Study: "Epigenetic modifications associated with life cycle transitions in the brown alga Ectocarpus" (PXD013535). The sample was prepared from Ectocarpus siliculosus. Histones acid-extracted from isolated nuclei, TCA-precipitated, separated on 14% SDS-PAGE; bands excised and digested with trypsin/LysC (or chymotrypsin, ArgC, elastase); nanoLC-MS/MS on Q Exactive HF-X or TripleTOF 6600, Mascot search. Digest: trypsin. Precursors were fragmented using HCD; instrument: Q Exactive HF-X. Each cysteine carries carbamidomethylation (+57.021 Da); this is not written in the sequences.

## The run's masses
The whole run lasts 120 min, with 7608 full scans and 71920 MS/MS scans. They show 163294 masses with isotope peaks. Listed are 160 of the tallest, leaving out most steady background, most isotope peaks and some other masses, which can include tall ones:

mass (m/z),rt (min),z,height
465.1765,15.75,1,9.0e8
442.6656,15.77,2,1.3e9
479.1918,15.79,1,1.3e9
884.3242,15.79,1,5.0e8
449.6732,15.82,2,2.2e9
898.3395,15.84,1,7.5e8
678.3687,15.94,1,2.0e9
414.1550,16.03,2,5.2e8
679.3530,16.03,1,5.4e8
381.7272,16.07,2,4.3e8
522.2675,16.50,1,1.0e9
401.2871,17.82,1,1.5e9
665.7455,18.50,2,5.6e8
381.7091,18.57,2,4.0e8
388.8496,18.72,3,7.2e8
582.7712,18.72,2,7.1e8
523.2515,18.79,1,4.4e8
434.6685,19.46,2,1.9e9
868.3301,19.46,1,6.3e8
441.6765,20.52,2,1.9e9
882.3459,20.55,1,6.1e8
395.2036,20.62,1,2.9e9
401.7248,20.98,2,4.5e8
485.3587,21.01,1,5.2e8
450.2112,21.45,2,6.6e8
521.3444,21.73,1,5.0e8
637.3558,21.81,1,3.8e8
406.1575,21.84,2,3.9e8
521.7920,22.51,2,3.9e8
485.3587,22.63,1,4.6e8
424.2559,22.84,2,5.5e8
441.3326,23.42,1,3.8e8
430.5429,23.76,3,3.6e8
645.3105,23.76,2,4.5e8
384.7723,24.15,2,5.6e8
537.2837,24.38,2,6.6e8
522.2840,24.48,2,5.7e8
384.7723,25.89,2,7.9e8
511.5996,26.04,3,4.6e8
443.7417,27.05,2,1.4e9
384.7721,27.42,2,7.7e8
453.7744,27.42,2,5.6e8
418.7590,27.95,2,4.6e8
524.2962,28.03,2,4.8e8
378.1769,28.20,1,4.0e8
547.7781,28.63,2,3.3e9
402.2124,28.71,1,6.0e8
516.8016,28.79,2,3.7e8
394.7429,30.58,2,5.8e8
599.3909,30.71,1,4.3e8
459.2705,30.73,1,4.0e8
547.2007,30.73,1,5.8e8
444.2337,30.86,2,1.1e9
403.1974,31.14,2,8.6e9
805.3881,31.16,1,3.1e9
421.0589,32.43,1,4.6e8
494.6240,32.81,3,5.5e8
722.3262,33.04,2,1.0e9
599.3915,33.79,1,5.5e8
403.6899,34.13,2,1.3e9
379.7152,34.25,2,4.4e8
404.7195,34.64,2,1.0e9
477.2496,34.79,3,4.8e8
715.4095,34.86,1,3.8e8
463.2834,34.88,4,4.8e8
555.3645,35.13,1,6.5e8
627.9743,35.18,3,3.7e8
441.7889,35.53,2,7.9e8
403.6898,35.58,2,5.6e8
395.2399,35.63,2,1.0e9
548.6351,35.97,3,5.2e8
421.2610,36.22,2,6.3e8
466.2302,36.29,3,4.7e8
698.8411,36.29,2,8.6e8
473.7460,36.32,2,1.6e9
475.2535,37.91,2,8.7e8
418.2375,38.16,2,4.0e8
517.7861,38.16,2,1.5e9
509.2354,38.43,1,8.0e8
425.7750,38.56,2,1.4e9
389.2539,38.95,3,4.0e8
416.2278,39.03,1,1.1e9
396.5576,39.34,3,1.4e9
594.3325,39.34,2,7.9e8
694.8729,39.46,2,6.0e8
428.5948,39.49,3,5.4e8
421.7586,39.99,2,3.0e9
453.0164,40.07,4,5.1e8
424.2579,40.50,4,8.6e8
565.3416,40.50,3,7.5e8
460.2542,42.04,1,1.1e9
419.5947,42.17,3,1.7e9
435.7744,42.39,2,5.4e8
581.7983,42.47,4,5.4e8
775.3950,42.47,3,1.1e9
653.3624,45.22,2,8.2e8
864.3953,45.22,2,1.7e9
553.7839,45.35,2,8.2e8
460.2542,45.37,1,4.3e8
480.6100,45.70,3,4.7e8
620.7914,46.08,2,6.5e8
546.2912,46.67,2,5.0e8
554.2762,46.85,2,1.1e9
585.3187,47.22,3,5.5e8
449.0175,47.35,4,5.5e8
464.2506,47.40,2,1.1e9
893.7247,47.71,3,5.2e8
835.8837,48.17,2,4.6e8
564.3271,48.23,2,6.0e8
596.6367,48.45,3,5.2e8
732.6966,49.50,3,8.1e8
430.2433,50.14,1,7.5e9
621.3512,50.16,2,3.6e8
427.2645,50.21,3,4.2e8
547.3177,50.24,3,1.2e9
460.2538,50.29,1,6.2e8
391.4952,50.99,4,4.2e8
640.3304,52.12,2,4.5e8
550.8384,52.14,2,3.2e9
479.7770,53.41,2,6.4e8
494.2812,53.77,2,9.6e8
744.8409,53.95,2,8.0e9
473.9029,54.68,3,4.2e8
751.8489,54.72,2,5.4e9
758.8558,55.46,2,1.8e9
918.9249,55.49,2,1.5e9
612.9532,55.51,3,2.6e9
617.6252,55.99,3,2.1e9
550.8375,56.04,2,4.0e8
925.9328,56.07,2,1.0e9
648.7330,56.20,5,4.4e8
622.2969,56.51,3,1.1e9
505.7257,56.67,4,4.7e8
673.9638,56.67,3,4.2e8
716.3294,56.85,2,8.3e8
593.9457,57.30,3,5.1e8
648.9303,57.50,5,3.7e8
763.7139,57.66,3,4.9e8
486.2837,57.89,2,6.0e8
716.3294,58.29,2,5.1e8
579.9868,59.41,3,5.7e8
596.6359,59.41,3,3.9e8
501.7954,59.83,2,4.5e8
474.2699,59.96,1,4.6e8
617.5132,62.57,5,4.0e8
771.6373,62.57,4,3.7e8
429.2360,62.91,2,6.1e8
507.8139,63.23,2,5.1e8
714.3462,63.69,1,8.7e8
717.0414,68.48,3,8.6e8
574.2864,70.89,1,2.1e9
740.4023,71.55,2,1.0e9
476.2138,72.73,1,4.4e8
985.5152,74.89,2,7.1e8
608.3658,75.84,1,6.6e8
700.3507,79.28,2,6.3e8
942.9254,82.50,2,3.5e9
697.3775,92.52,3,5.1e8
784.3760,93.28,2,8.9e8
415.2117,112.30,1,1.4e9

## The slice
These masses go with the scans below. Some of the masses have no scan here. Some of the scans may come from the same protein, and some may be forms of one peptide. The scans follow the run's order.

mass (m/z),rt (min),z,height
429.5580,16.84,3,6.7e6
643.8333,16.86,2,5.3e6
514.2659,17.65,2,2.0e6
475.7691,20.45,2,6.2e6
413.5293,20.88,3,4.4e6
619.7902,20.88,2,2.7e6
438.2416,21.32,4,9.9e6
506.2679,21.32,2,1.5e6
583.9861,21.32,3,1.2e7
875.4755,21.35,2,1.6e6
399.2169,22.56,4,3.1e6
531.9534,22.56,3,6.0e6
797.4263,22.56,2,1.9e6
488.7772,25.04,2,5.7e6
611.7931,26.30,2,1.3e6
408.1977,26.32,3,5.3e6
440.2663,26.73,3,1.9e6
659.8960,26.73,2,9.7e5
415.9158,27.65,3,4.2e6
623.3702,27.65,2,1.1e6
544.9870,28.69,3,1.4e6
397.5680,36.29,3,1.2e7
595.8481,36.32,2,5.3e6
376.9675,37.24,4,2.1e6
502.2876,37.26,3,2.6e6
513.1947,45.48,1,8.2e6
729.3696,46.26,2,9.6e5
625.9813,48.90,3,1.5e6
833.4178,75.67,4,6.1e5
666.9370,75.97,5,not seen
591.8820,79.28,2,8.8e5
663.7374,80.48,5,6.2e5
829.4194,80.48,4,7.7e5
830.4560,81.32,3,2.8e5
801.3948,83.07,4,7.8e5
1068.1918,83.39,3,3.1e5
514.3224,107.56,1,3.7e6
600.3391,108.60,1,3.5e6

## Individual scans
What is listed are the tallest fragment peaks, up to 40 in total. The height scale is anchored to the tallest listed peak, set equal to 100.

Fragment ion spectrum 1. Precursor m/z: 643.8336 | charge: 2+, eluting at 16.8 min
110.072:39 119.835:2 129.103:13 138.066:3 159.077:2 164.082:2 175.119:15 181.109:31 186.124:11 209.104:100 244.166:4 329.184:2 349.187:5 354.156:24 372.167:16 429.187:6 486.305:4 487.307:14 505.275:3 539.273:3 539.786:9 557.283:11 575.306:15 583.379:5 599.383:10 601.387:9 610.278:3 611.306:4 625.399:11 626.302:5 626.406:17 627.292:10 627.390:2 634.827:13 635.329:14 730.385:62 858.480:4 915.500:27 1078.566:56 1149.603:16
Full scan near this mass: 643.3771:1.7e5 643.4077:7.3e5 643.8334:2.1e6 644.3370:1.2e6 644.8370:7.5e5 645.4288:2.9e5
Peak labels: 175.119 [y1] | 505.275 [y5] | 730.385 [y7] | 858.480 [y8] | 915.500 [y9] | 1078.566 [y10] | 539.786 [y10^2+] | 1149.603 [y11] | 575.306 [y11^2+] | 209.104 [b2] | 372.167 [b3] | 429.187 [b4] | 557.283 [b5] | 354.156 [b3-18] | 539.273 [b5-18] | 181.109 [a2] | 634.827 [precursor-18^2+] | 159.077 [int GT] | 186.124 [int GK] | 349.187 [int YGK] | 110.072 [imm H] | 635.329 [precursor-18^2+ iso1]
Rank 1: HAYGKPQGTTAR
Conf.: near certain

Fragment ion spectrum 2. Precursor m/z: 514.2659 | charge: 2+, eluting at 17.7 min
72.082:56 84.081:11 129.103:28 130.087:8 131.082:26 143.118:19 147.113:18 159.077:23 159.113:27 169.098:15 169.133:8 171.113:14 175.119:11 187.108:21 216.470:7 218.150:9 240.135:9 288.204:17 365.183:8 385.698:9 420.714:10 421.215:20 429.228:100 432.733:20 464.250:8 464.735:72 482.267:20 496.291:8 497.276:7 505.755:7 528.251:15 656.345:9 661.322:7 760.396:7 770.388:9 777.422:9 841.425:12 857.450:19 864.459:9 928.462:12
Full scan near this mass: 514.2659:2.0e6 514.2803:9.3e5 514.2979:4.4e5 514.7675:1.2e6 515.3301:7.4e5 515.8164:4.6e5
Peak labels: 147.113 [y1] | 218.150 [y2] | 365.183 [y3] | 528.251 [y4] | 656.345 [y5] | 770.388 [y6] | 385.698 [y6^2+] | 841.425 [y7] | 421.215 [y7^2+] | 928.462 [y8] | 464.735 [y8^2+] | 187.108 [b2] | 129.103 [y1-18] | 130.087 [y1-17] | 464.250 [y4-64] | 777.422 [y7-64] | 864.459 [y8-64] | 432.733 [y8-64^2+] | 169.098 [b2-18] | 240.135 [b3-18] | 159.113 [a2] | 482.267 [precursor-64^2+] | 505.755 [precursor-17^2+] | 131.082 [int SA-28] | 159.077 [int SA] | 72.082 [imm V] | 84.081 [imm K-17]
Rank 1: VSANKYM(ox)AK
Conf.: near certain

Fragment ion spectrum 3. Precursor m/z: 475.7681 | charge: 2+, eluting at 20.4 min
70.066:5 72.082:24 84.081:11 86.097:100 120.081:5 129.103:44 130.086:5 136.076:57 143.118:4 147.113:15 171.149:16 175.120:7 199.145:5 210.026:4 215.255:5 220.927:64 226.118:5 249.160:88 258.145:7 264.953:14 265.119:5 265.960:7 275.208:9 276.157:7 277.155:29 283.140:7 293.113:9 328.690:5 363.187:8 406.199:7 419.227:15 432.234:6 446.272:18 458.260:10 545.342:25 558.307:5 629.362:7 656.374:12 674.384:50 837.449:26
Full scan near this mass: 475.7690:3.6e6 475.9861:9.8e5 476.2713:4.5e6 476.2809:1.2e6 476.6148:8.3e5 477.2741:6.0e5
Peak labels: 147.113 [y1] | 275.208 [y2] | 446.272 [y4] | 545.342 [y5] | 674.384 [y6] | 837.449 [y7] | 419.227 [y7^2+] | 277.155 [b2] | 406.199 [b3] | 129.103 [y1-18] | 130.086 [y1-17] | 656.374 [y6-18] | 328.690 [y6-18^2+] | 249.160 [a2] | 265.119 [int YE-28] | 293.113 [int YE] | 72.082 [imm V] | 84.081 [imm K-17] | 86.097 [imm L/I] | 136.076 [imm Y]
Rank 1: IYEVGNKK
Conf.: near certain

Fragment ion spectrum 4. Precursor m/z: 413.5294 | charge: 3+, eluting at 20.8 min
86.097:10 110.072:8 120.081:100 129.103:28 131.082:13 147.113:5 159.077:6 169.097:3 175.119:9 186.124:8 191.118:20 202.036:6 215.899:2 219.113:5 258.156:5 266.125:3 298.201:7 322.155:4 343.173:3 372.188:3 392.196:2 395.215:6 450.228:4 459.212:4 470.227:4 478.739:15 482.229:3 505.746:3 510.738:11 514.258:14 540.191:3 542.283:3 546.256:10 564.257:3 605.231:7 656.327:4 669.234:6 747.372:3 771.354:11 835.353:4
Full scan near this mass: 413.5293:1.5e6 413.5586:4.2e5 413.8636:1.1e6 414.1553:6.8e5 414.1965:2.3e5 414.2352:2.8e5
Peak labels: 175.119 [y1] | 322.155 [y2] | 459.212 [y3] | 835.353 [y6] | 482.229 [y7^2+] | 510.738 [y8^2+] | 546.256 [y9^2+] | 219.113 [b2] | 258.156 [y2-64] | 395.215 [y3-64] | 542.283 [y4-64] | 656.327 [y5-64] | 771.354 [y6-64] | 450.228 [y7-64^2+] | 478.739 [y8-64^2+] | 514.258 [y9-64^2+] | 191.118 [a2] | 392.196 [precursor-64^3+] | 186.124 [int GK] | 372.188 [int AGKD] | 110.072 [imm H] | 120.081 [imm F]
Rank 1: FAGKDNFHM(ox)R
Conf.: near certain

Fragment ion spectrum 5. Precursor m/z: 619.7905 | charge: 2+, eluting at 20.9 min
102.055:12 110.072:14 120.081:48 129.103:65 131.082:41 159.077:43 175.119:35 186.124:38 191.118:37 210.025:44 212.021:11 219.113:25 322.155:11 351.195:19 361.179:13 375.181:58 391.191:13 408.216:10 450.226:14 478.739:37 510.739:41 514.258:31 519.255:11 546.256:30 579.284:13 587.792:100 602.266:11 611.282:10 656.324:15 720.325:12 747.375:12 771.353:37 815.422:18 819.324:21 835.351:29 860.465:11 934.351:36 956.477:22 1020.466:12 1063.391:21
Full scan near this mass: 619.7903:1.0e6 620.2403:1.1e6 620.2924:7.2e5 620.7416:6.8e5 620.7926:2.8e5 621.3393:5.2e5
The same neutral mass as scan 4, at another charge and at about the same time. The peaks in common include scan 4's b2, y1, y2, y6, y8^2+ and y9^2+.
Peak labels: 175.119 [y1] | 322.155 [y2] | 720.325 [y5] | 835.351 [y6] | 1020.466 [y8] | 510.739 [y8^2+] | 546.256 [y9^2+] | 219.113 [b2] | 519.255 [b5] | 656.324 [y5-64] | 771.353 [y6-64] | 956.477 [y8-64] | 478.739 [y8-64^2+] | 514.258 [y9-64^2+] | 191.118 [a2] | 587.792 [precursor-64^2+] | 611.282 [precursor-17^2+] | 110.072 [imm H] | 120.081 [imm F]
Rank 1: FAGKDNFHM(ox)R
Conf.: near certain

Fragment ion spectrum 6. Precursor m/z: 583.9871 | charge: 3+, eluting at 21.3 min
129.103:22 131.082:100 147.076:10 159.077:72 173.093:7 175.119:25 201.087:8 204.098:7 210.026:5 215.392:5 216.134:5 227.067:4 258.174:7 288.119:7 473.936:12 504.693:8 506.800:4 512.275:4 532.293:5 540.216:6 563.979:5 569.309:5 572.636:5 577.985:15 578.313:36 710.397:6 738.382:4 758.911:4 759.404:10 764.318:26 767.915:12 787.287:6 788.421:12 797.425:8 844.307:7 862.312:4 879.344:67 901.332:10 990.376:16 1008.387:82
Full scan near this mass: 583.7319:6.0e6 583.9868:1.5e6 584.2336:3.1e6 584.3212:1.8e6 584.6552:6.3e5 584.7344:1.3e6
Peak labels: 175.119 [y1] | 258.174 [y4^2+] | 506.800 [y9^2+] | 710.397 [y12^2+] | 473.936 [y12^3+] | 767.915 [y13^2+] | 512.275 [y13^3+] | 216.134 [b2] | 788.421 [b14^2+] | 758.911 [y13-18^2+] | 759.404 [y13-17^2+] | 577.985 [precursor-18^3+] | 578.313 [precursor-17^3+]
Rank 1: SKDNHRPTAVEALRR
Conf.: very likely

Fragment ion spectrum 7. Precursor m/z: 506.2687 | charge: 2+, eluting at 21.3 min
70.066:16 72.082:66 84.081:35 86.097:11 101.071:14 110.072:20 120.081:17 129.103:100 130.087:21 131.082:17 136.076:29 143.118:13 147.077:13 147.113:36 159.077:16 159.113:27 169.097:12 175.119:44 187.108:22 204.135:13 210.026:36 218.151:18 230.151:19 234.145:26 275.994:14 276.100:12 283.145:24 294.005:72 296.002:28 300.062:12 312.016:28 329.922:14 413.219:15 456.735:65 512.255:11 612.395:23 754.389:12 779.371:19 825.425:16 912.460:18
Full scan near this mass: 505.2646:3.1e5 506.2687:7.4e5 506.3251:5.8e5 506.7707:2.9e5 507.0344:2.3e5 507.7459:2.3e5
Compared with scan 2, this peptide measures about 15.99 Da lighter. Recurring here: that scan's b2, y1 and y2. Shifted by that mass, divided by the ion's charge: scan 2's y4 to 512.255, y6 to 754.389, y7 to 825.425, y7^2+ to 413.219, y8 to 912.460.
Peak labels: 147.113 [y1] | 218.151 [y2] | 512.255 [y4] | 754.389 [y6] | 825.425 [y7] | 413.219 [y7^2+] | 912.460 [y8] | 456.735 [y8^2+] | 187.108 [b2] | 129.103 [y1-18] | 130.087 [y1-17] | 169.097 [b2-18] | 159.113 [a2] | 230.151 [a3] | 72.082 [imm V] | 84.081 [imm K-17] | 136.076 [imm Y]
Rank 1: VSANKYMAK
Conf.: near certain

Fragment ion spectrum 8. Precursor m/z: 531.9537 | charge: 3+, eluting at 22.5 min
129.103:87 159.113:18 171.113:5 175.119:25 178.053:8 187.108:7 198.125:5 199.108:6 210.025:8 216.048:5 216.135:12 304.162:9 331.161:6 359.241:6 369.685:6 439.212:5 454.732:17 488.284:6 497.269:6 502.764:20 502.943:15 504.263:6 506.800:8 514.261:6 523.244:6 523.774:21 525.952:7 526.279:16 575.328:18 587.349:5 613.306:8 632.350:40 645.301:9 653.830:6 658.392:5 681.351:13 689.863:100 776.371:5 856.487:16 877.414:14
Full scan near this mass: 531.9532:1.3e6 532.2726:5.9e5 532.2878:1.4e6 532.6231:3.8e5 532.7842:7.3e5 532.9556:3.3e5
Against scan 6, the neutral mass is about 156.10 Da lighter. The peaks in common include scan 6's b2 and y1. Moved by the same mass, divided by the ion's charge: scan 6's y12^2+ to 632.350 (y11^2+ here), y13^2+ to 689.863 (y12^2+ here).
Peak labels: 175.119 [y1] | 359.241 [y3] | 488.284 [y4] | 587.349 [y5] | 658.392 [y6] | 856.487 [y8] | 506.800 [y9^2+] | 575.328 [y10^2+] | 632.350 [y11^2+] | 689.863 [y12^2+] | 502.943 [y13^3+] | 216.135 [b2] | 331.161 [b3] | 369.685 [b6^2+] | 653.830 [b12^2+] | 681.351 [y12-17^2+] | 198.125 [b2-18] | 199.108 [b2-17] | 525.952 [precursor-18^3+] | 526.279 [precursor-17^3+] | 171.113 [int AV]
Rank 1: SKDNHRPTAVEALR
Conf.: near certain

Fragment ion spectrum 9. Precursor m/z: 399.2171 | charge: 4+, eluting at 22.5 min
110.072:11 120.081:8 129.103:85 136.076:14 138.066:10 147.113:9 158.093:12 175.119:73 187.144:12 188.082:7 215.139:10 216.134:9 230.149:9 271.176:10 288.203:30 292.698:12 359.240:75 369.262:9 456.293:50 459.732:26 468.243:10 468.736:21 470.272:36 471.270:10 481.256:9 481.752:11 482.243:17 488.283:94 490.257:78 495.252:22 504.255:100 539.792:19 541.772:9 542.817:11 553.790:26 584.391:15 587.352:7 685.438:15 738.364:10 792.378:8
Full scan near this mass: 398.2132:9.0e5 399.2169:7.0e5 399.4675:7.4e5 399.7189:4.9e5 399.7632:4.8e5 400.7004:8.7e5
Same neutral mass as scan 8, in a different charge state and at about the same time. Shared peaks include scan 8's b2, y1, y3, y4 and y5.
Peak labels: 175.119 [y1] | 288.203 [y2] | 359.240 [y3] | 488.283 [y4] | 587.352 [y5] | 216.134 [b2] | 738.364 [b6] | 468.736 [b8^2+] | 504.255 [b9^2+] | 553.790 [b10^2+] | 158.093 [y1-17] | 271.176 [y2-17] | 470.272 [y4-18] | 459.732 [b8-18^2+] | 495.252 [b9-18^2+] | 110.072 [imm H]
Rank 1: SKDNHRPTAVEALR
Conf.: near certain

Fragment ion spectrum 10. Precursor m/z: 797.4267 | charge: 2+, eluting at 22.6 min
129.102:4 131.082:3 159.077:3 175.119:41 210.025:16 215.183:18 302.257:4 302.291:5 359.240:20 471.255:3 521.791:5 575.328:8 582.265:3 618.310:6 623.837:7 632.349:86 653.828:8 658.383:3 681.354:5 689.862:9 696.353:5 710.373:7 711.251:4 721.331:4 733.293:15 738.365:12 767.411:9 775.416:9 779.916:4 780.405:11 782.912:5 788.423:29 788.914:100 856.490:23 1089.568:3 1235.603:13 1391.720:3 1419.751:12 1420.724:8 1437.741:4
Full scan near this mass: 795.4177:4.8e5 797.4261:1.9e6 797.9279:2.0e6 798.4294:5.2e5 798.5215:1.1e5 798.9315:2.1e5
Same neutral mass as scan 8, at another charge and at about the same time. The peaks in common include scan 8's b12^2+, y1, y3, y6, y8, y10^2+, y11^2+ and y12^2+.
Peak labels: 175.119 [y1] | 359.240 [y3] | 658.383 [y6] | 856.490 [y8] | 575.328 [y10^2+] | 632.349 [y11^2+] | 689.862 [y12^2+] | 582.265 [b5] | 738.365 [b6] | 1235.603 [b11] | 618.310 [b11^2+] | 653.828 [b12^2+] | 710.373 [b13^2+] | 471.255 [y4-17] | 623.837 [y11-17^2+] | 681.354 [y12-17^2+] | 721.331 [b6-17] | 788.423 [precursor-18^2+] | 788.914 [precursor-17^2+]
Rank 1: SKDNHRPTAVEALR
Conf.: near certain

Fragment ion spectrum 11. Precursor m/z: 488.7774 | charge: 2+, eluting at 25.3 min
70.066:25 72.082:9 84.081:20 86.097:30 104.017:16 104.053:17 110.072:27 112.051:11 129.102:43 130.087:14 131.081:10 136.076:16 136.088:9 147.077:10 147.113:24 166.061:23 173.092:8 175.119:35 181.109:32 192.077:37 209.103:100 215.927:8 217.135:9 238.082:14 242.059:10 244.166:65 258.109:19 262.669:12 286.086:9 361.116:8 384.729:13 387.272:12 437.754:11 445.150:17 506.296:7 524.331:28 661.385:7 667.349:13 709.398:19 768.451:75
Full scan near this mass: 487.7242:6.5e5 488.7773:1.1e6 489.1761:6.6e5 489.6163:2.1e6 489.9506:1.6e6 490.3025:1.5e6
Peak labels: 175.119 [y1] | 387.272 [y3] | 524.331 [y4] | 262.669 [y4^2+] | 768.451 [y6] | 384.729 [y6^2+] | 209.103 [b2] | 181.109 [a2] | 70.066 [imm P] | 72.082 [imm V] | 86.097 [imm L/I] | 110.072 [imm H]
Rank 1: AHPFHVLR
Conf.: very likely

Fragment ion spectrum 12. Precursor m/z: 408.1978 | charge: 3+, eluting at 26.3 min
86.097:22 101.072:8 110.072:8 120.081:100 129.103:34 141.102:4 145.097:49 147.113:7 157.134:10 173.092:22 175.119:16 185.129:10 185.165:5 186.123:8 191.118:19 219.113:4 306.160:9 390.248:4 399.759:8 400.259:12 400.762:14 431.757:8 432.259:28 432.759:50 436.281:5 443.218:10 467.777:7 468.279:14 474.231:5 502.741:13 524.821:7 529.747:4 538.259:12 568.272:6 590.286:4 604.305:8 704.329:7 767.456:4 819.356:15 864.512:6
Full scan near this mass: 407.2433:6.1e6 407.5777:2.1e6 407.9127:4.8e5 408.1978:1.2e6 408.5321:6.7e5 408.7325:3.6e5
Compared with scan 4, this peptide measures about 15.99 Da lighter. The peaks in common include that scan's b2 and y1. Shifted by that mass, divided by the ion's charge: scan 4's y2 to 306.160, y3 to 443.218, y6 to 819.356, y7^2+ to 474.231, y8^2+ to 502.741.
Peak labels: 175.119 [y1] | 306.160 [y2] | 443.218 [y3] | 590.286 [y4] | 704.329 [y5] | 819.356 [y6] | 474.231 [y7^2+] | 502.741 [y8^2+] | 538.259 [y9^2+] | 219.113 [b2] | 529.747 [y9-17^2+] | 191.118 [a2] | 110.072 [imm H] | 120.081 [imm F]
Rank 1: FAGKDNFHMR
Conf.: near certain

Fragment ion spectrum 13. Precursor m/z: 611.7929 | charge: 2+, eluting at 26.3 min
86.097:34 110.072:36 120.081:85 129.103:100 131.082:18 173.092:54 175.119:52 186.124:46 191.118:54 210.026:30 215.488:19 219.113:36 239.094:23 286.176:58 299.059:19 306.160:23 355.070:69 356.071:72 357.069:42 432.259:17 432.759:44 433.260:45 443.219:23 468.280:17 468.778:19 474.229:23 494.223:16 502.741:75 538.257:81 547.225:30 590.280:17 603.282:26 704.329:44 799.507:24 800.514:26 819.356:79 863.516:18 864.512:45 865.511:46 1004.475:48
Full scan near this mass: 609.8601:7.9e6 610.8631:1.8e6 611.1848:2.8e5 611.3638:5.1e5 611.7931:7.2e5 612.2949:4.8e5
Same neutral mass as scan 12, in a different charge state and at about the same time. Shared peaks include scan 12's y1, y2, y3, y5, y6, y7^2+, y8^2+ and y9^2+.
Peak labels: 175.119 [y1] | 306.160 [y2] | 443.219 [y3] | 704.329 [y5] | 819.356 [y6] | 474.229 [y7^2+] | 1004.475 [y8] | 502.741 [y8^2+] | 538.257 [y9^2+] | 219.113 [b2] | 494.223 [y8-17^2+] | 191.118 [a2] | 603.282 [precursor-17^2+] | 186.124 [int GK] | 110.072 [imm H] | 120.081 [imm F]
Rank 1: FAGKDNFHMR
Conf.: near certain

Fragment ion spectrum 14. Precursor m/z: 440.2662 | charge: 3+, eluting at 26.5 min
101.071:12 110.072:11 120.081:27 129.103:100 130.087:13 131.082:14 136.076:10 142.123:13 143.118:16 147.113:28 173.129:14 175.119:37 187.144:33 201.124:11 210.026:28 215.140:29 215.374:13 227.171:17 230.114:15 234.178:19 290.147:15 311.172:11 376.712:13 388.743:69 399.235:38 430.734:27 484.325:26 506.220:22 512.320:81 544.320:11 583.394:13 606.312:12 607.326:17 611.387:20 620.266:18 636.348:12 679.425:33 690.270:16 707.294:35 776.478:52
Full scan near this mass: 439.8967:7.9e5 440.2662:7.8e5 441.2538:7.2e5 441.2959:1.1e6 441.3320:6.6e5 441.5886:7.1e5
Peak labels: 147.113 [y1] | 679.425 [y6] | 776.478 [y7] | 388.743 [y7^2+] | 215.140 [b2] | 129.103 [y1-18] | 130.087 [y1-17] | 544.320 [y10-17^2+] | 187.144 [a2] | 101.071 [imm Q] | 110.072 [imm H]
Rank 1: LTQSLPPGLHKK
Conf.: very likely
Probably co-isolated: RELIVSNSEDR (3+), giving 175.119 [y1] | 290.147 [y2] | 399.235 [b3] | 506.220 [y4] | 512.320 [b4] | 611.387 [b5] | 620.266 [y5] | 707.294 [y6]

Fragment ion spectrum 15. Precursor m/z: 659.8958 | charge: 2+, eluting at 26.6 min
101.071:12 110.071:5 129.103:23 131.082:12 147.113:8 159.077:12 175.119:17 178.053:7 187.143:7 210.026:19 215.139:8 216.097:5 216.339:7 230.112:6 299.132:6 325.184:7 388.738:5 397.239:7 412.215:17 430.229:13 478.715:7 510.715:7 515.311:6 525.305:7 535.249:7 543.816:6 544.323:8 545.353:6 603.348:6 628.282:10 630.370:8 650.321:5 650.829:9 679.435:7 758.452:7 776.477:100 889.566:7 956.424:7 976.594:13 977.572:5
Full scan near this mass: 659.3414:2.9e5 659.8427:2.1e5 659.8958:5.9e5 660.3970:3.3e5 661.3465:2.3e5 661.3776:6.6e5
Same neutral mass as scan 14, in a different charge state and at about the same time. The peaks in common include scan 14's b2, y1, y6, y7 and y7^2+.
Peak labels: 147.113 [y1] | 679.435 [y6] | 776.477 [y7] | 388.738 [y7^2+] | 889.566 [y8] | 976.594 [y9] | 603.348 [y11^2+] | 215.139 [b2] | 430.229 [b4] | 129.103 [y1-18] | 543.816 [y10-18^2+] | 544.323 [y10-17^2+] | 325.184 [b3-18] | 412.215 [b4-18] | 525.305 [b5-18] | 187.143 [a2] | 216.097 [int QS] | 230.112 [int TQ] | 630.370 [int PPGLHK] | 101.071 [imm Q] | 110.071 [imm H]
Rank 1: LTQSLPPGLHKK
Conf.: near certain

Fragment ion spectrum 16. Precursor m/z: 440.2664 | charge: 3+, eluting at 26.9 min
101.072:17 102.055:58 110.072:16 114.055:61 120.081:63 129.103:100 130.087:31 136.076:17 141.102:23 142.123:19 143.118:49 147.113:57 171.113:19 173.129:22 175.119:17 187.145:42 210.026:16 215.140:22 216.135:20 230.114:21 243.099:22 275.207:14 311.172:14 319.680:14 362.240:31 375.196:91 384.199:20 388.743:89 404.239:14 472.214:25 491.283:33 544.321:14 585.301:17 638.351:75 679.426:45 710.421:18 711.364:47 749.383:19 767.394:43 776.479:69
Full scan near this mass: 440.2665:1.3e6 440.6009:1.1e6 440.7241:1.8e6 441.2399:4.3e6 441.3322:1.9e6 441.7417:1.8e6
Same neutral mass as scan 15, at another charge and at about the same time. Recurring here: that scan's b2, y1, y6, y7 and y7^2+.
Peak labels: 147.113 [y1] | 275.207 [y2] | 679.426 [y6] | 776.479 [y7] | 388.743 [y7^2+] | 215.140 [b2] | 129.103 [y1-18] | 130.087 [y1-17] | 544.321 [y10-17^2+] | 187.145 [a2] | 101.072 [imm Q] | 110.072 [imm H]
Rank 1: LTQSLPPGLHKK
Conf.: very likely

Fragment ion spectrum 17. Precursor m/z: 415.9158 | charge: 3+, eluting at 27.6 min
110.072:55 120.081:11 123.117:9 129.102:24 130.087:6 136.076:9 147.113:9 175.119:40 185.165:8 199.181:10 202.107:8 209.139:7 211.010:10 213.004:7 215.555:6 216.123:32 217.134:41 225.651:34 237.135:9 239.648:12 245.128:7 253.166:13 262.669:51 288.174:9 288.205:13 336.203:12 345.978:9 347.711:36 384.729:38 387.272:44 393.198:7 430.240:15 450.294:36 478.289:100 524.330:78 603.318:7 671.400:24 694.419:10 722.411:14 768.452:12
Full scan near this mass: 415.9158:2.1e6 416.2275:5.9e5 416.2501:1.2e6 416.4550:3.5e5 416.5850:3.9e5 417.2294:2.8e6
Compared with scan 11, the neutral mass is about 269.19 Da heavier. The peaks in common include scan 11's y1, y3, y4, y4^2+, y6 and y6^2+. Moved by the same mass: that scan's b2 to 478.289 (b4 here).
Peak labels: 175.119 [y1] | 288.205 [y2] | 387.272 [y3] | 524.330 [y4] | 262.669 [y4^2+] | 671.400 [y5] | 336.203 [y5^2+] | 768.452 [y6] | 384.729 [y6^2+] | 478.289 [b4] | 239.648 [b4^2+] | 288.174 [b5^2+] | 722.411 [b6] | 430.240 [b7^2+] | 253.166 [b2-17] | 450.294 [a4] | 694.419 [a6] | 209.139 [int HV-28] | 217.134 [int PF-28] | 237.135 [int HV] | 245.128 [int PF] | 110.072 [imm H] | 120.081 [imm F]
Rank 1: IRAHPFHVLR
Conf.: near certain

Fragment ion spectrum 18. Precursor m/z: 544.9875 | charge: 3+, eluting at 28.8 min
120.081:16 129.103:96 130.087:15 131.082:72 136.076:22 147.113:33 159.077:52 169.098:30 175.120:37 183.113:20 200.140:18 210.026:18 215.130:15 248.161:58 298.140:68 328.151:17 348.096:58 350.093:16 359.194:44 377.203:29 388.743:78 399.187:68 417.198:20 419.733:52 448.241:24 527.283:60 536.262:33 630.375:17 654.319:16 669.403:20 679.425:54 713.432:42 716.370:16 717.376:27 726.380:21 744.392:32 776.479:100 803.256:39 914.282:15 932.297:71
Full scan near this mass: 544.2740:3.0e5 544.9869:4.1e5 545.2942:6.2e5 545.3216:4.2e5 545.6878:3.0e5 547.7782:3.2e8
Against scan 16, this peptide measures about 314.16 Da heavier. Shared peaks include that scan's y1, y6, y7 and y7^2+.
Peak labels: 147.113 [y1] | 679.425 [y6] | 776.479 [y7] | 388.743 [y7^2+] | 744.392 [b7] | 129.103 [y1-18] | 130.087 [y1-17] | 298.140 [b3-17] | 726.380 [b7-18] | 159.077 [a2] | 630.375 [int PPGLHK]
Rank 1: ADKLTQSLPPGLHKK
Conf.: very likely

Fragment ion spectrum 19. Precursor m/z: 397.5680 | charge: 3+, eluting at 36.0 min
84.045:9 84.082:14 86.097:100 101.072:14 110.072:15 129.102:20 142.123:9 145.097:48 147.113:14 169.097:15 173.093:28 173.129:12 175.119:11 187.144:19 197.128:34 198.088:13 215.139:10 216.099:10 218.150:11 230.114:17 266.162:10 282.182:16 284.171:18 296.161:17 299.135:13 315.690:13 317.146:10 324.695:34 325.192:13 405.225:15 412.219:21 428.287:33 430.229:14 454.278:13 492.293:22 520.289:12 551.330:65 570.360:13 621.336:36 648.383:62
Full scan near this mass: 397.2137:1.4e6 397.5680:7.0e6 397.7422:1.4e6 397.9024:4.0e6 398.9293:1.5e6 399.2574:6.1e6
Relative to scan 14, the neutral mass is about 128.09 Da lighter. Shared peaks include that scan's b2 and y1. Shifted by that mass, divided by the ion's charge: scan 14's y6 to 551.330 (y5 here), y7 to 648.383 (y6 here), y7^2+ to 324.695 (y6^2+ here).
Peak labels: 147.113 [y1] | 284.171 [y2] | 454.278 [y4] | 551.330 [y5] | 648.383 [y6] | 324.695 [y6^2+] | 215.139 [b2] | 430.229 [b4] | 129.102 [y1-18] | 266.162 [y2-18] | 197.128 [b2-18] | 412.219 [b4-18] | 187.144 [a2] | 198.088 [int QS-18] | 216.099 [int QS] | 230.114 [int TQ] | 299.135 [int TQS-18] | 317.146 [int TQS] | 405.225 [int PGLH] | 84.045 [imm Q-17] | 84.082 [imm K-17] | 86.097 [imm L/I] | 101.072 [imm Q] | 110.072 [imm H]
Rank 1: LTQSLPPGLHK
Conf.: near certain

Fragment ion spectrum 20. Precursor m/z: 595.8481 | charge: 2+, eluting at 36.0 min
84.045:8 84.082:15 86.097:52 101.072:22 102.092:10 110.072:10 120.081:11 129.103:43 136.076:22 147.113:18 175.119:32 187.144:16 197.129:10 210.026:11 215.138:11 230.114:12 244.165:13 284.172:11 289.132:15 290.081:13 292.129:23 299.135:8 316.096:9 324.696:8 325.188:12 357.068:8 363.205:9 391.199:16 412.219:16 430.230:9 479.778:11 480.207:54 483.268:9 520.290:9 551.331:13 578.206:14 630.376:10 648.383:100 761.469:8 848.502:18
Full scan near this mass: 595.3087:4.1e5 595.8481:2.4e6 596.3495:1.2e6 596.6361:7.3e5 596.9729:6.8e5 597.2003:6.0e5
Same neutral mass as scan 19, in a different charge state and at about the same time. Shared peaks include that scan's b2, b4, y1, y2, y5, y6 and y6^2+.
Peak labels: 147.113 [y1] | 284.172 [y2] | 551.331 [y5] | 648.383 [y6] | 324.696 [y6^2+] | 761.469 [y7] | 848.502 [y8] | 215.138 [b2] | 430.230 [b4] | 129.103 [y1-18] | 479.778 [y9-18^2+] | 197.129 [b2-18] | 325.188 [b3-18] | 412.219 [b4-18] | 187.144 [a2] | 230.114 [int TQ] | 84.045 [imm Q-17] | 84.082 [imm K-17] | 86.097 [imm L/I] | 101.072 [imm Q] | 110.072 [imm H]
Rank 1: LTQSLPPGLHK
Conf.: near certain

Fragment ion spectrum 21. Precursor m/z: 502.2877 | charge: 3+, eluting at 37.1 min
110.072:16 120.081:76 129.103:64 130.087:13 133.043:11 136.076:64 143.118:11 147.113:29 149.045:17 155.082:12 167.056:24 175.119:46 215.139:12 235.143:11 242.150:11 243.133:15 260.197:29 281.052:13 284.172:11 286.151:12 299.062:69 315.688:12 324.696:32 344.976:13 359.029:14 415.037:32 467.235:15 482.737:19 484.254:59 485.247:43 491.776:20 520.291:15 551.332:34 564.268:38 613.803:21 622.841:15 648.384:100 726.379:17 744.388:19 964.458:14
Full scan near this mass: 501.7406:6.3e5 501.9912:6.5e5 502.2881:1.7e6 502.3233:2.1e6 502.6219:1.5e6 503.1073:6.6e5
Compared with scan 18, the neutral mass is about 128.10 Da lighter. The peaks in common include that scan's b7 and y1. Moved by the same mass, divided by the ion's charge: scan 18's y6 to 551.332 (y5 here), y7 to 648.384 (y6 here), y7^2+ to 324.696 (y6^2+ here).
Peak labels: 147.113 [y1] | 284.172 [y2] | 551.332 [y5] | 648.384 [y6] | 324.696 [y6^2+] | 744.388 [b7] | 129.103 [y1-18] | 130.087 [y1-17] | 726.379 [b7-18] | 110.072 [imm H]
Rank 1: ADKLTQSLPPGLHK
Conf.: very likely

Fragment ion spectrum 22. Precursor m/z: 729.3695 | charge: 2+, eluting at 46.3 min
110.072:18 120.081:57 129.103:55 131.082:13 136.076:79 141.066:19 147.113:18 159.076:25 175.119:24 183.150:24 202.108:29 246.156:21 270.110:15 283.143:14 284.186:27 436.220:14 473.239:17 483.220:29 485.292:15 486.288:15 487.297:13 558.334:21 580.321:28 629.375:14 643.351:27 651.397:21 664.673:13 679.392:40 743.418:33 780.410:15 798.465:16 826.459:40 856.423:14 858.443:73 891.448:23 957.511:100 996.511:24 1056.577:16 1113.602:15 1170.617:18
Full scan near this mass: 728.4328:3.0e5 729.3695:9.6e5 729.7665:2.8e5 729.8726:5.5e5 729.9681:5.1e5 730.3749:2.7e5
Peak labels: 175.119 [y1] | 246.156 [y2] | 487.297 [y5] | 558.334 [y6] | 629.375 [y7] | 743.418 [y8] | 858.443 [y9] | 957.511 [y10] | 1056.577 [y11] | 1113.602 [y12] | 1170.617 [y13] | 159.076 [b2] | 141.066 [b2-18] | 270.110 [b3-18] | 483.220 [b6-18] | 131.082 [a2]
Rank 1: GTEGGVVDNAAAAVAR
Conf.: near certain

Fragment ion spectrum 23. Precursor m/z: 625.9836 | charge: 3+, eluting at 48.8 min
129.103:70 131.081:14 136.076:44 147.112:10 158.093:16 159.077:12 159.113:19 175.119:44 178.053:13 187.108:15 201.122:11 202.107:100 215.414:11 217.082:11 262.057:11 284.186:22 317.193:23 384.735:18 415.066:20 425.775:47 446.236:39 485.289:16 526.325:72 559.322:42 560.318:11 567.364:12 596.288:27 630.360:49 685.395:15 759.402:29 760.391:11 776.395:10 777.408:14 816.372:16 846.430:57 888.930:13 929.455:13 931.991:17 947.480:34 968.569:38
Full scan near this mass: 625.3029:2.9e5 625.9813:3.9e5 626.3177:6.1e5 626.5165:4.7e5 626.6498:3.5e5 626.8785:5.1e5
Peak labels: 175.119 [y1] | 317.193 [y3] | 446.236 [y4] | 559.322 [y5] | 630.360 [y6] | 759.402 [y7] | 846.430 [y8] | 947.480 [y9] | 888.930 [y16^2+] | 187.108 [b2] | 816.372 [b7] | 929.455 [b8] | 158.093 [y1-17] | 159.113 [a2]
Rank 1: VSDEKEQLTSEALEAAR
Conf.: near certain

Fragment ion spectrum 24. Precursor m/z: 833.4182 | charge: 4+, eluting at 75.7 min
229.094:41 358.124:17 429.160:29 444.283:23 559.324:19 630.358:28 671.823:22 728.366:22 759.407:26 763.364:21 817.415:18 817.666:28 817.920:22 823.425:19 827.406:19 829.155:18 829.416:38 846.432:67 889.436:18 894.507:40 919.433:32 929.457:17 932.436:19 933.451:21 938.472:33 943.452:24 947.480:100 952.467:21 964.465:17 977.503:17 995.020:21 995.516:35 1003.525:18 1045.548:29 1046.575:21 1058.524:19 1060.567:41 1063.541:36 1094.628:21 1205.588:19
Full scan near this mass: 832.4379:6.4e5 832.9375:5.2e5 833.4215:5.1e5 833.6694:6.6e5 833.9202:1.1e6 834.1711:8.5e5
Relative to scan 23, the neutral mass is about 1454.71 Da heavier. Shared peaks include scan 23's y5, y6, y7, y8 and y9.
Peak labels: 559.324 [y5] | 630.358 [y6] | 759.407 [y7] | 846.432 [y8] | 947.480 [y9] | 1060.567 [y10] | 938.472 [y17^2+] | 995.020 [y18^2+] | 1063.541 [y19^2+] | 763.364 [b7] | 1205.588 [b11] | 671.823 [b12^2+] | 728.366 [b13^2+] | 943.452 [b17^2+] | 829.416 [y8-17] | 929.457 [y9-18] | 817.415 [precursor-64^4+] | 829.155 [precursor-17^4+] | 817.666 [precursor-64^4+ iso1] | 817.920 [precursor-64^4+ iso2] | 995.516 [y18^2+ iso1]
Rank 1: KASVDDFPM(ox)VVHLVSDEKEQLTSEALEAAR
Conf.: very likely

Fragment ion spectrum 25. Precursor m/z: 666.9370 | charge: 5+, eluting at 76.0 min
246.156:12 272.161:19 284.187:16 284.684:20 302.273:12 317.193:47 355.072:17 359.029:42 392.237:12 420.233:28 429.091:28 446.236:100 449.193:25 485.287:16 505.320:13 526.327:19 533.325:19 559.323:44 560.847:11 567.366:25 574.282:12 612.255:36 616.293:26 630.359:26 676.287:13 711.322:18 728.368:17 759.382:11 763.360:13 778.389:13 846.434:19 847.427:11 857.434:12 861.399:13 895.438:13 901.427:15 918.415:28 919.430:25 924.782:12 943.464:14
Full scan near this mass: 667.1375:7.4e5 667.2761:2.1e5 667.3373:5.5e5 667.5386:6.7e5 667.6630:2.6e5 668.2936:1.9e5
The same neutral mass as scan 24, in a different charge state and at about the same time. Recurring here: that scan's b7, b13^2+, b17^2+, y5, y6 and y8.
Peak labels: 246.156 [y2] | 317.193 [y3] | 446.236 [y4] | 559.323 [y5] | 630.359 [y6] | 846.434 [y8] | 616.293 [b6] | 763.360 [b7] | 728.368 [b13^2+] | 943.464 [b17^2+] | 924.782 [b25^3+]
Rank 1: KASVDDFPM(ox)VVHLVSDEKEQLTSEALEAAR
Conf.: very likely

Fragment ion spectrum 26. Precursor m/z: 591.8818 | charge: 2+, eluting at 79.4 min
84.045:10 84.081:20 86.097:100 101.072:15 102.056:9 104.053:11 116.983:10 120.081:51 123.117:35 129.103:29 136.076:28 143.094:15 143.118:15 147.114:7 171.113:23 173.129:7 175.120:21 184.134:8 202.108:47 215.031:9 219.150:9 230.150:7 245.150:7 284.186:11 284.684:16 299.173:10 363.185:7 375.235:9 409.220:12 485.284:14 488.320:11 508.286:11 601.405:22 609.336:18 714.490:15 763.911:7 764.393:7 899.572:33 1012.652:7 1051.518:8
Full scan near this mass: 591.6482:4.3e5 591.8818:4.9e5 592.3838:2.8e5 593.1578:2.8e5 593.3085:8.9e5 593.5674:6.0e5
Peak labels: 175.120 [y1] | 375.235 [y3] | 488.320 [y4] | 601.405 [y5] | 714.490 [y6] | 899.572 [y8] | 1012.652 [y9] | 171.113 [b2] | 143.118 [a2] | 299.173 [int IGQ] | 84.045 [imm Q-17] | 86.097 [imm L/I] | 101.072 [imm Q]
Rank 1: VAIGQIIISIR
Conf.: near certain

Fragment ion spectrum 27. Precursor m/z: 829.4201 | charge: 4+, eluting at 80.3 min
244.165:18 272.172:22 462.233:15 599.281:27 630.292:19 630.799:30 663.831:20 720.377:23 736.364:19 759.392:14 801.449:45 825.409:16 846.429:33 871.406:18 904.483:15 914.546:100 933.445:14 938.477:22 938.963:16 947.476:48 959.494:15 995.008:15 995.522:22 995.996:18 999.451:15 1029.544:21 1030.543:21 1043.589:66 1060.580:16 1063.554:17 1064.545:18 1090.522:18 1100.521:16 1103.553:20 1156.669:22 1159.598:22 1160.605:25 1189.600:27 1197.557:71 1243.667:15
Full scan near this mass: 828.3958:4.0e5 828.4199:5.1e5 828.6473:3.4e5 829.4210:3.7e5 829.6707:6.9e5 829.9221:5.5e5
Compared with scan 24, this peptide measures about 15.99 Da lighter. The peaks in common include that scan's y7, y8, y9, y10, y17^2+, y18^2+ and y19^2+. Shifted by that mass, divided by the ion's charge: that scan's b11 to 1189.600, b12^2+ to 663.831, b13^2+ to 720.377.
Peak labels: 759.392 [y7] | 846.429 [y8] | 947.476 [y9] | 1060.580 [y10] | 938.477 [y17^2+] | 995.008 [y18^2+] | 1063.554 [y19^2+] | 1090.522 [b10] | 1189.600 [b11] | 663.831 [b12^2+] | 720.377 [b13^2+]
Rank 1: KASVDDFPMVVHLVSDEKEQLTSEALEAAR
Conf.: very likely

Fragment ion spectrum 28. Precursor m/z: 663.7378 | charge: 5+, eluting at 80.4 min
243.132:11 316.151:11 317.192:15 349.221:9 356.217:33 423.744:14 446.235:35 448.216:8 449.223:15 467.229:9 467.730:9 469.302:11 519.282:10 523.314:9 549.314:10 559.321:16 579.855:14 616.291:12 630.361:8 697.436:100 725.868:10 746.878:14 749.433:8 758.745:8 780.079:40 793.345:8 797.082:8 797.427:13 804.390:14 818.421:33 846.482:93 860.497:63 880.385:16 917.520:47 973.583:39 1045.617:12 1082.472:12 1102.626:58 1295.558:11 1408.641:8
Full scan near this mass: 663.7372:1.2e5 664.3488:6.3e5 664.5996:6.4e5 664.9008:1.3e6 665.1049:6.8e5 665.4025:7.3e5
Relative to scan 25, the neutral mass is about 16.00 Da lighter. The peaks in common include that scan's b6, y3, y4, y5 and y6.
Peak labels: 317.192 [y3] | 446.235 [y4] | 559.321 [y5] | 630.361 [y6] | 616.291 [b6]
Rank 1: KASVDDFPMVVHLVSDEKEQLTSEALEAAR
Conf.: toss-up
Probably co-isolated: TVDPM(ox)TLKEWYDIKAPSIFQVR (4+), giving 316.151 [b3] | 549.314 [y4] | 749.433 [y6] | 846.482 [y7] | 917.520 [y8] | 1045.617 [y9]

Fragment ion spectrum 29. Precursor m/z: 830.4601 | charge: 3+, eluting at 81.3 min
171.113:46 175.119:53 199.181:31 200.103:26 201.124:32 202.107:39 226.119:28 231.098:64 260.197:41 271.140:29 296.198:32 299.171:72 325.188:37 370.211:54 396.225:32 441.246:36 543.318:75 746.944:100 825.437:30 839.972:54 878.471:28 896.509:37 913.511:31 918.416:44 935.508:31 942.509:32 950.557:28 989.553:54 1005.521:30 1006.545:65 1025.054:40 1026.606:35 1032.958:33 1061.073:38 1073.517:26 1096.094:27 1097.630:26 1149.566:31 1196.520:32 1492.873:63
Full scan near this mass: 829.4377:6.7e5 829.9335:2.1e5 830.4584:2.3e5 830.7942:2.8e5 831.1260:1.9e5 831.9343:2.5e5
Peak labels: 260.197 [y2] | 543.318 [y5] | 1026.606 [y9] | 1492.873 [y14] | 746.944 [y14^2+] | 839.972 [y16^2+] | 896.509 [y17^2+] | 989.553 [y19^2+] | 1025.054 [y20^2+] | 1096.094 [y22^2+] | 171.113 [b2] | 299.171 [b3] | 370.211 [b4] | 441.246 [b5] | 200.103 [int QA] | 271.140 [int QAA] | 325.188 [int PLN] | 396.225 [int PLNA]
Rank 1: GIQAAAGELGEPLNAAIEKLPADLK
Conf.: very likely

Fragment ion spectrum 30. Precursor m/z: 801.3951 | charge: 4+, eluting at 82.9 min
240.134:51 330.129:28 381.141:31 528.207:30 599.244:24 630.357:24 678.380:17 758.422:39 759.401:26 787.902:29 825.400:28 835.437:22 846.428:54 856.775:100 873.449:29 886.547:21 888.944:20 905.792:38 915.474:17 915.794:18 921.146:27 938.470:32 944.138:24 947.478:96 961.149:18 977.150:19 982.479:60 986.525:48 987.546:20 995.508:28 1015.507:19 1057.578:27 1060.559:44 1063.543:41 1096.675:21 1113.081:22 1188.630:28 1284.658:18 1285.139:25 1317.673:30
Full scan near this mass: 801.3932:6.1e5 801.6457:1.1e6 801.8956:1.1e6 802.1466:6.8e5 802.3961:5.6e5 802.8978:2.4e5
Compared with scan 24, the neutral mass is about 128.09 Da lighter. Shared peaks include scan 24's y6, y7, y8, y9, y10, y17^2+ and y19^2+.
Peak labels: 630.357 [y6] | 759.401 [y7] | 846.428 [y8] | 947.478 [y9] | 1060.559 [y10] | 1188.630 [y11] | 1317.673 [y12] | 787.902 [y14^2+] | 888.944 [y16^2+] | 938.470 [y17^2+] | 1063.543 [y19^2+] | 1113.081 [y20^2+] | 1284.658 [y23^2+] | 856.775 [y23^3+] | 905.792 [y24^3+] | 944.138 [y25^3+] | 982.479 [y26^3+] | 1015.507 [y27^3+] | 240.134 [b3-18] | 330.129 [int VDD]
Rank 1: ASVDDFPM(ox)VVHLVSDEKEQLTSEALEAAR
Conf.: near certain

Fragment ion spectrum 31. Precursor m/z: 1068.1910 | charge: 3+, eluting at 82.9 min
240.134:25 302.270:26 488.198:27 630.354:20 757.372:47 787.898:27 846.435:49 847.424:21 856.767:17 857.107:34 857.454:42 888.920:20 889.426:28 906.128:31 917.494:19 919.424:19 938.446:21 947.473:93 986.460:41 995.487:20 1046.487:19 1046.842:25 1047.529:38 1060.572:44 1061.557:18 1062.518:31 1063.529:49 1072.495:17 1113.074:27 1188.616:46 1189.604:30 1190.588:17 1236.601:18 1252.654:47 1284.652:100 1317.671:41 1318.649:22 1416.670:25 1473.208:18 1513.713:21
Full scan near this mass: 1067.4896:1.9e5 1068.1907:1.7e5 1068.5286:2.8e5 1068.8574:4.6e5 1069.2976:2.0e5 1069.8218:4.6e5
The same neutral mass as scan 30, at another charge and at about the same time. Recurring here: that scan's y9, y10, y11, y12, y14^2+, y19^2+, y20^2+ and y23^2+.
Peak labels: 630.354 [y6] | 846.435 [y8] | 947.473 [y9] | 1060.572 [y10] | 1188.616 [y11] | 1317.671 [y12] | 787.898 [y14^2+] | 888.920 [y16^2+] | 1063.529 [y19^2+] | 1113.074 [y20^2+] | 1284.652 [y23^2+] | 1473.208 [y26^2+] | 488.198 [b5] | 1513.713 [b14] | 757.372 [b14^2+] | 1252.654 [y23-64^2+] | 240.134 [b3-18] | 1062.518 [precursor-17^3+] | 889.426 [y16^2+ iso1]
Rank 1: ASVDDFPM(ox)VVHLVSDEKEQLTSEALEAAR
Conf.: near certain

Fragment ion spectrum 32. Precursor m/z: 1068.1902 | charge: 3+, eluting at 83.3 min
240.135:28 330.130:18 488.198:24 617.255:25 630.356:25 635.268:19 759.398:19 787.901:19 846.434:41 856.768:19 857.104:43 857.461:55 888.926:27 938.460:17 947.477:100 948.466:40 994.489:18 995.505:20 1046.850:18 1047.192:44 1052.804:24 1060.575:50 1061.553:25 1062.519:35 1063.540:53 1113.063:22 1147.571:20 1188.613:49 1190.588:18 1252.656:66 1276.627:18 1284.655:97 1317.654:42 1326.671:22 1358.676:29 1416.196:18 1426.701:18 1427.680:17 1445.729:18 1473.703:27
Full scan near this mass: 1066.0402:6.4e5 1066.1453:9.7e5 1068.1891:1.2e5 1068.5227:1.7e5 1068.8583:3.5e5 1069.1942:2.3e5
Same precursor as scan 31 and at about the same time. The peaks in common include that scan's y10, y11, y12, y14^2+, y16^2+, y19^2+, y20^2+ and y23^2+.
Peak labels: 630.356 [y6] | 759.398 [y7] | 846.434 [y8] | 947.477 [y9] | 1060.575 [y10] | 1188.613 [y11] | 1317.654 [y12] | 787.901 [y14^2+] | 888.926 [y16^2+] | 938.460 [y17^2+] | 1063.540 [y19^2+] | 1113.063 [y20^2+] | 1284.655 [y23^2+] | 488.198 [b5] | 635.268 [b6] | 1426.701 [b13] | 1252.656 [y23-64^2+] | 240.135 [b3-18] | 617.255 [b6-18] | 1046.850 [precursor-64^3+] | 1062.519 [precursor-17^3+] | 330.130 [int VDD] | 1047.192 [precursor-64^3+ iso1]
Rank 1: ASVDDFPM(ox)VVHLVSDEKEQLTSEALEAAR
Conf.: near certain

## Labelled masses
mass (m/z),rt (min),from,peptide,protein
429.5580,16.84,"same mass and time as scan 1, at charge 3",HAYGKPQGTTAR,Uncharacterized protein (D8LFF2)
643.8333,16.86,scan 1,HAYGKPQGTTAR,Uncharacterized protein (D8LFF2)
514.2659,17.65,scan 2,VSANKYM(ox)AK,Uncharacterized protein (D8LFF2)
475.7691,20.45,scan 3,IYEVGNKK,Uncharacterized protein (D8LFF2)
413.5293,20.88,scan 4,FAGKDNFHM(ox)R,Uncharacterized protein (D8LFF2)
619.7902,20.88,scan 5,FAGKDNFHM(ox)R,Uncharacterized protein (D8LFF2)
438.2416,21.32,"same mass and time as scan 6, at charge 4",SKDNHRPTAVEALRR,Uncharacterized protein (D8LFF2)
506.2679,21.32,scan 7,VSANKYMAK,Uncharacterized protein (D8LFF2)
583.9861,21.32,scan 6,SKDNHRPTAVEALRR,Uncharacterized protein (D8LFF2)
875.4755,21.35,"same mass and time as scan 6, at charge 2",SKDNHRPTAVEALRR,Uncharacterized protein (D8LFF2)
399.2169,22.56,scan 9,SKDNHRPTAVEALR,Uncharacterized protein (D8LFF2)
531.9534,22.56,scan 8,SKDNHRPTAVEALR,Uncharacterized protein (D8LFF2)
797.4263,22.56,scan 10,SKDNHRPTAVEALR,Uncharacterized protein (D8LFF2)
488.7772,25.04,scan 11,AHPFHVLR,Uncharacterized protein (D8LFF2)
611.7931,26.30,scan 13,FAGKDNFHMR,Uncharacterized protein (D8LFF2)
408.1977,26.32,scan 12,FAGKDNFHMR,Uncharacterized protein (D8LFF2)
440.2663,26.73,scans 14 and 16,LTQSLPPGLHKK,60S ribosomal protein L38 (D7FM71)
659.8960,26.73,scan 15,LTQSLPPGLHKK,60S ribosomal protein L38 (D7FM71)
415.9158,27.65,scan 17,IRAHPFHVLR,Uncharacterized protein (D8LFF2)
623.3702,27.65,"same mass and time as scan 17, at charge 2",IRAHPFHVLR,Uncharacterized protein (D8LFF2)
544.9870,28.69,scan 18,ADKLTQSLPPGLHKK,60S ribosomal protein L38 (D7FM71)
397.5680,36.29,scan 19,LTQSLPPGLHK,60S ribosomal protein L38 (D7FM71)
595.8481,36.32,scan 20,LTQSLPPGLHK,60S ribosomal protein L38 (D7FM71)
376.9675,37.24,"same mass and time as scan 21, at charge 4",ADKLTQSLPPGLHK,60S ribosomal protein L38 (D7FM71)
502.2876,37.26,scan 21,ADKLTQSLPPGLHK,60S ribosomal protein L38 (D7FM71)
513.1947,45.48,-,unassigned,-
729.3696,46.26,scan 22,GTEGGVVDNAAAAVAR,Ran binding protein 4-like protein (D7FQF7)
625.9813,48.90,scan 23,VSDEKEQLTSEALEAAR,Uncharacterized protein (D8LFF2)
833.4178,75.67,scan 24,KASVDDFPM(ox)VVHLVSDEKEQLTSEALEAAR,Uncharacterized protein (D8LFF2)
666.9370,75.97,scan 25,KASVDDFPM(ox)VVHLVSDEKEQLTSEALEAAR,Uncharacterized protein (D8LFF2)
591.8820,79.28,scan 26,VAIGQIIISIR,Uncharacterized protein (D8LFF2)
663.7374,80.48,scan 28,KASVDDFPMVVHLVSDEKEQLTSEALEAAR (uncertain),"Uncharacterized protein (D8LFF2), if the peptide is right"
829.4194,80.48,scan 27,KASVDDFPMVVHLVSDEKEQLTSEALEAAR,Uncharacterized protein (D8LFF2)
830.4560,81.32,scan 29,GIQAAAGELGEPLNAAIEKLPADLK,Ran binding protein 4-like protein (D7FQF7)
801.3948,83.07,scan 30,ASVDDFPM(ox)VVHLVSDEKEQLTSEALEAAR,Uncharacterized protein (D8LFF2)
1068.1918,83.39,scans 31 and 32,ASVDDFPM(ox)VVHLVSDEKEQLTSEALEAAR,Uncharacterized protein (D8LFF2)
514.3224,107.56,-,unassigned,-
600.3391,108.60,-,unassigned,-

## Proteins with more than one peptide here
- Scans 1, 2, 3, 4, 5, 6, 7, 8, 9, 10, 11, 12, 13, 17, 23, 24, 25, 26, 27, 30, 31 and 32: 12 peptides of Uncharacterized protein (Esi_0148_0063, D8LFF2). These scans cover residues 33-98 and 117-154 of its 211 residues. Scan 28 may belong here too.
- Scans 14, 15, 16, 18, 19, 20 and 21: 4 peptides of 60S ribosomal protein L38 (Esi_0164_0030, D7FM71). These scans cover residues 55-69 of its 72 residues.
- Scans 22 and 29: 2 peptides of Ran binding protein 4-like protein (Esi_0002_0329, D7FQF7). These scans cover residues 957-972 and 1053-1077 of its 1087 residues.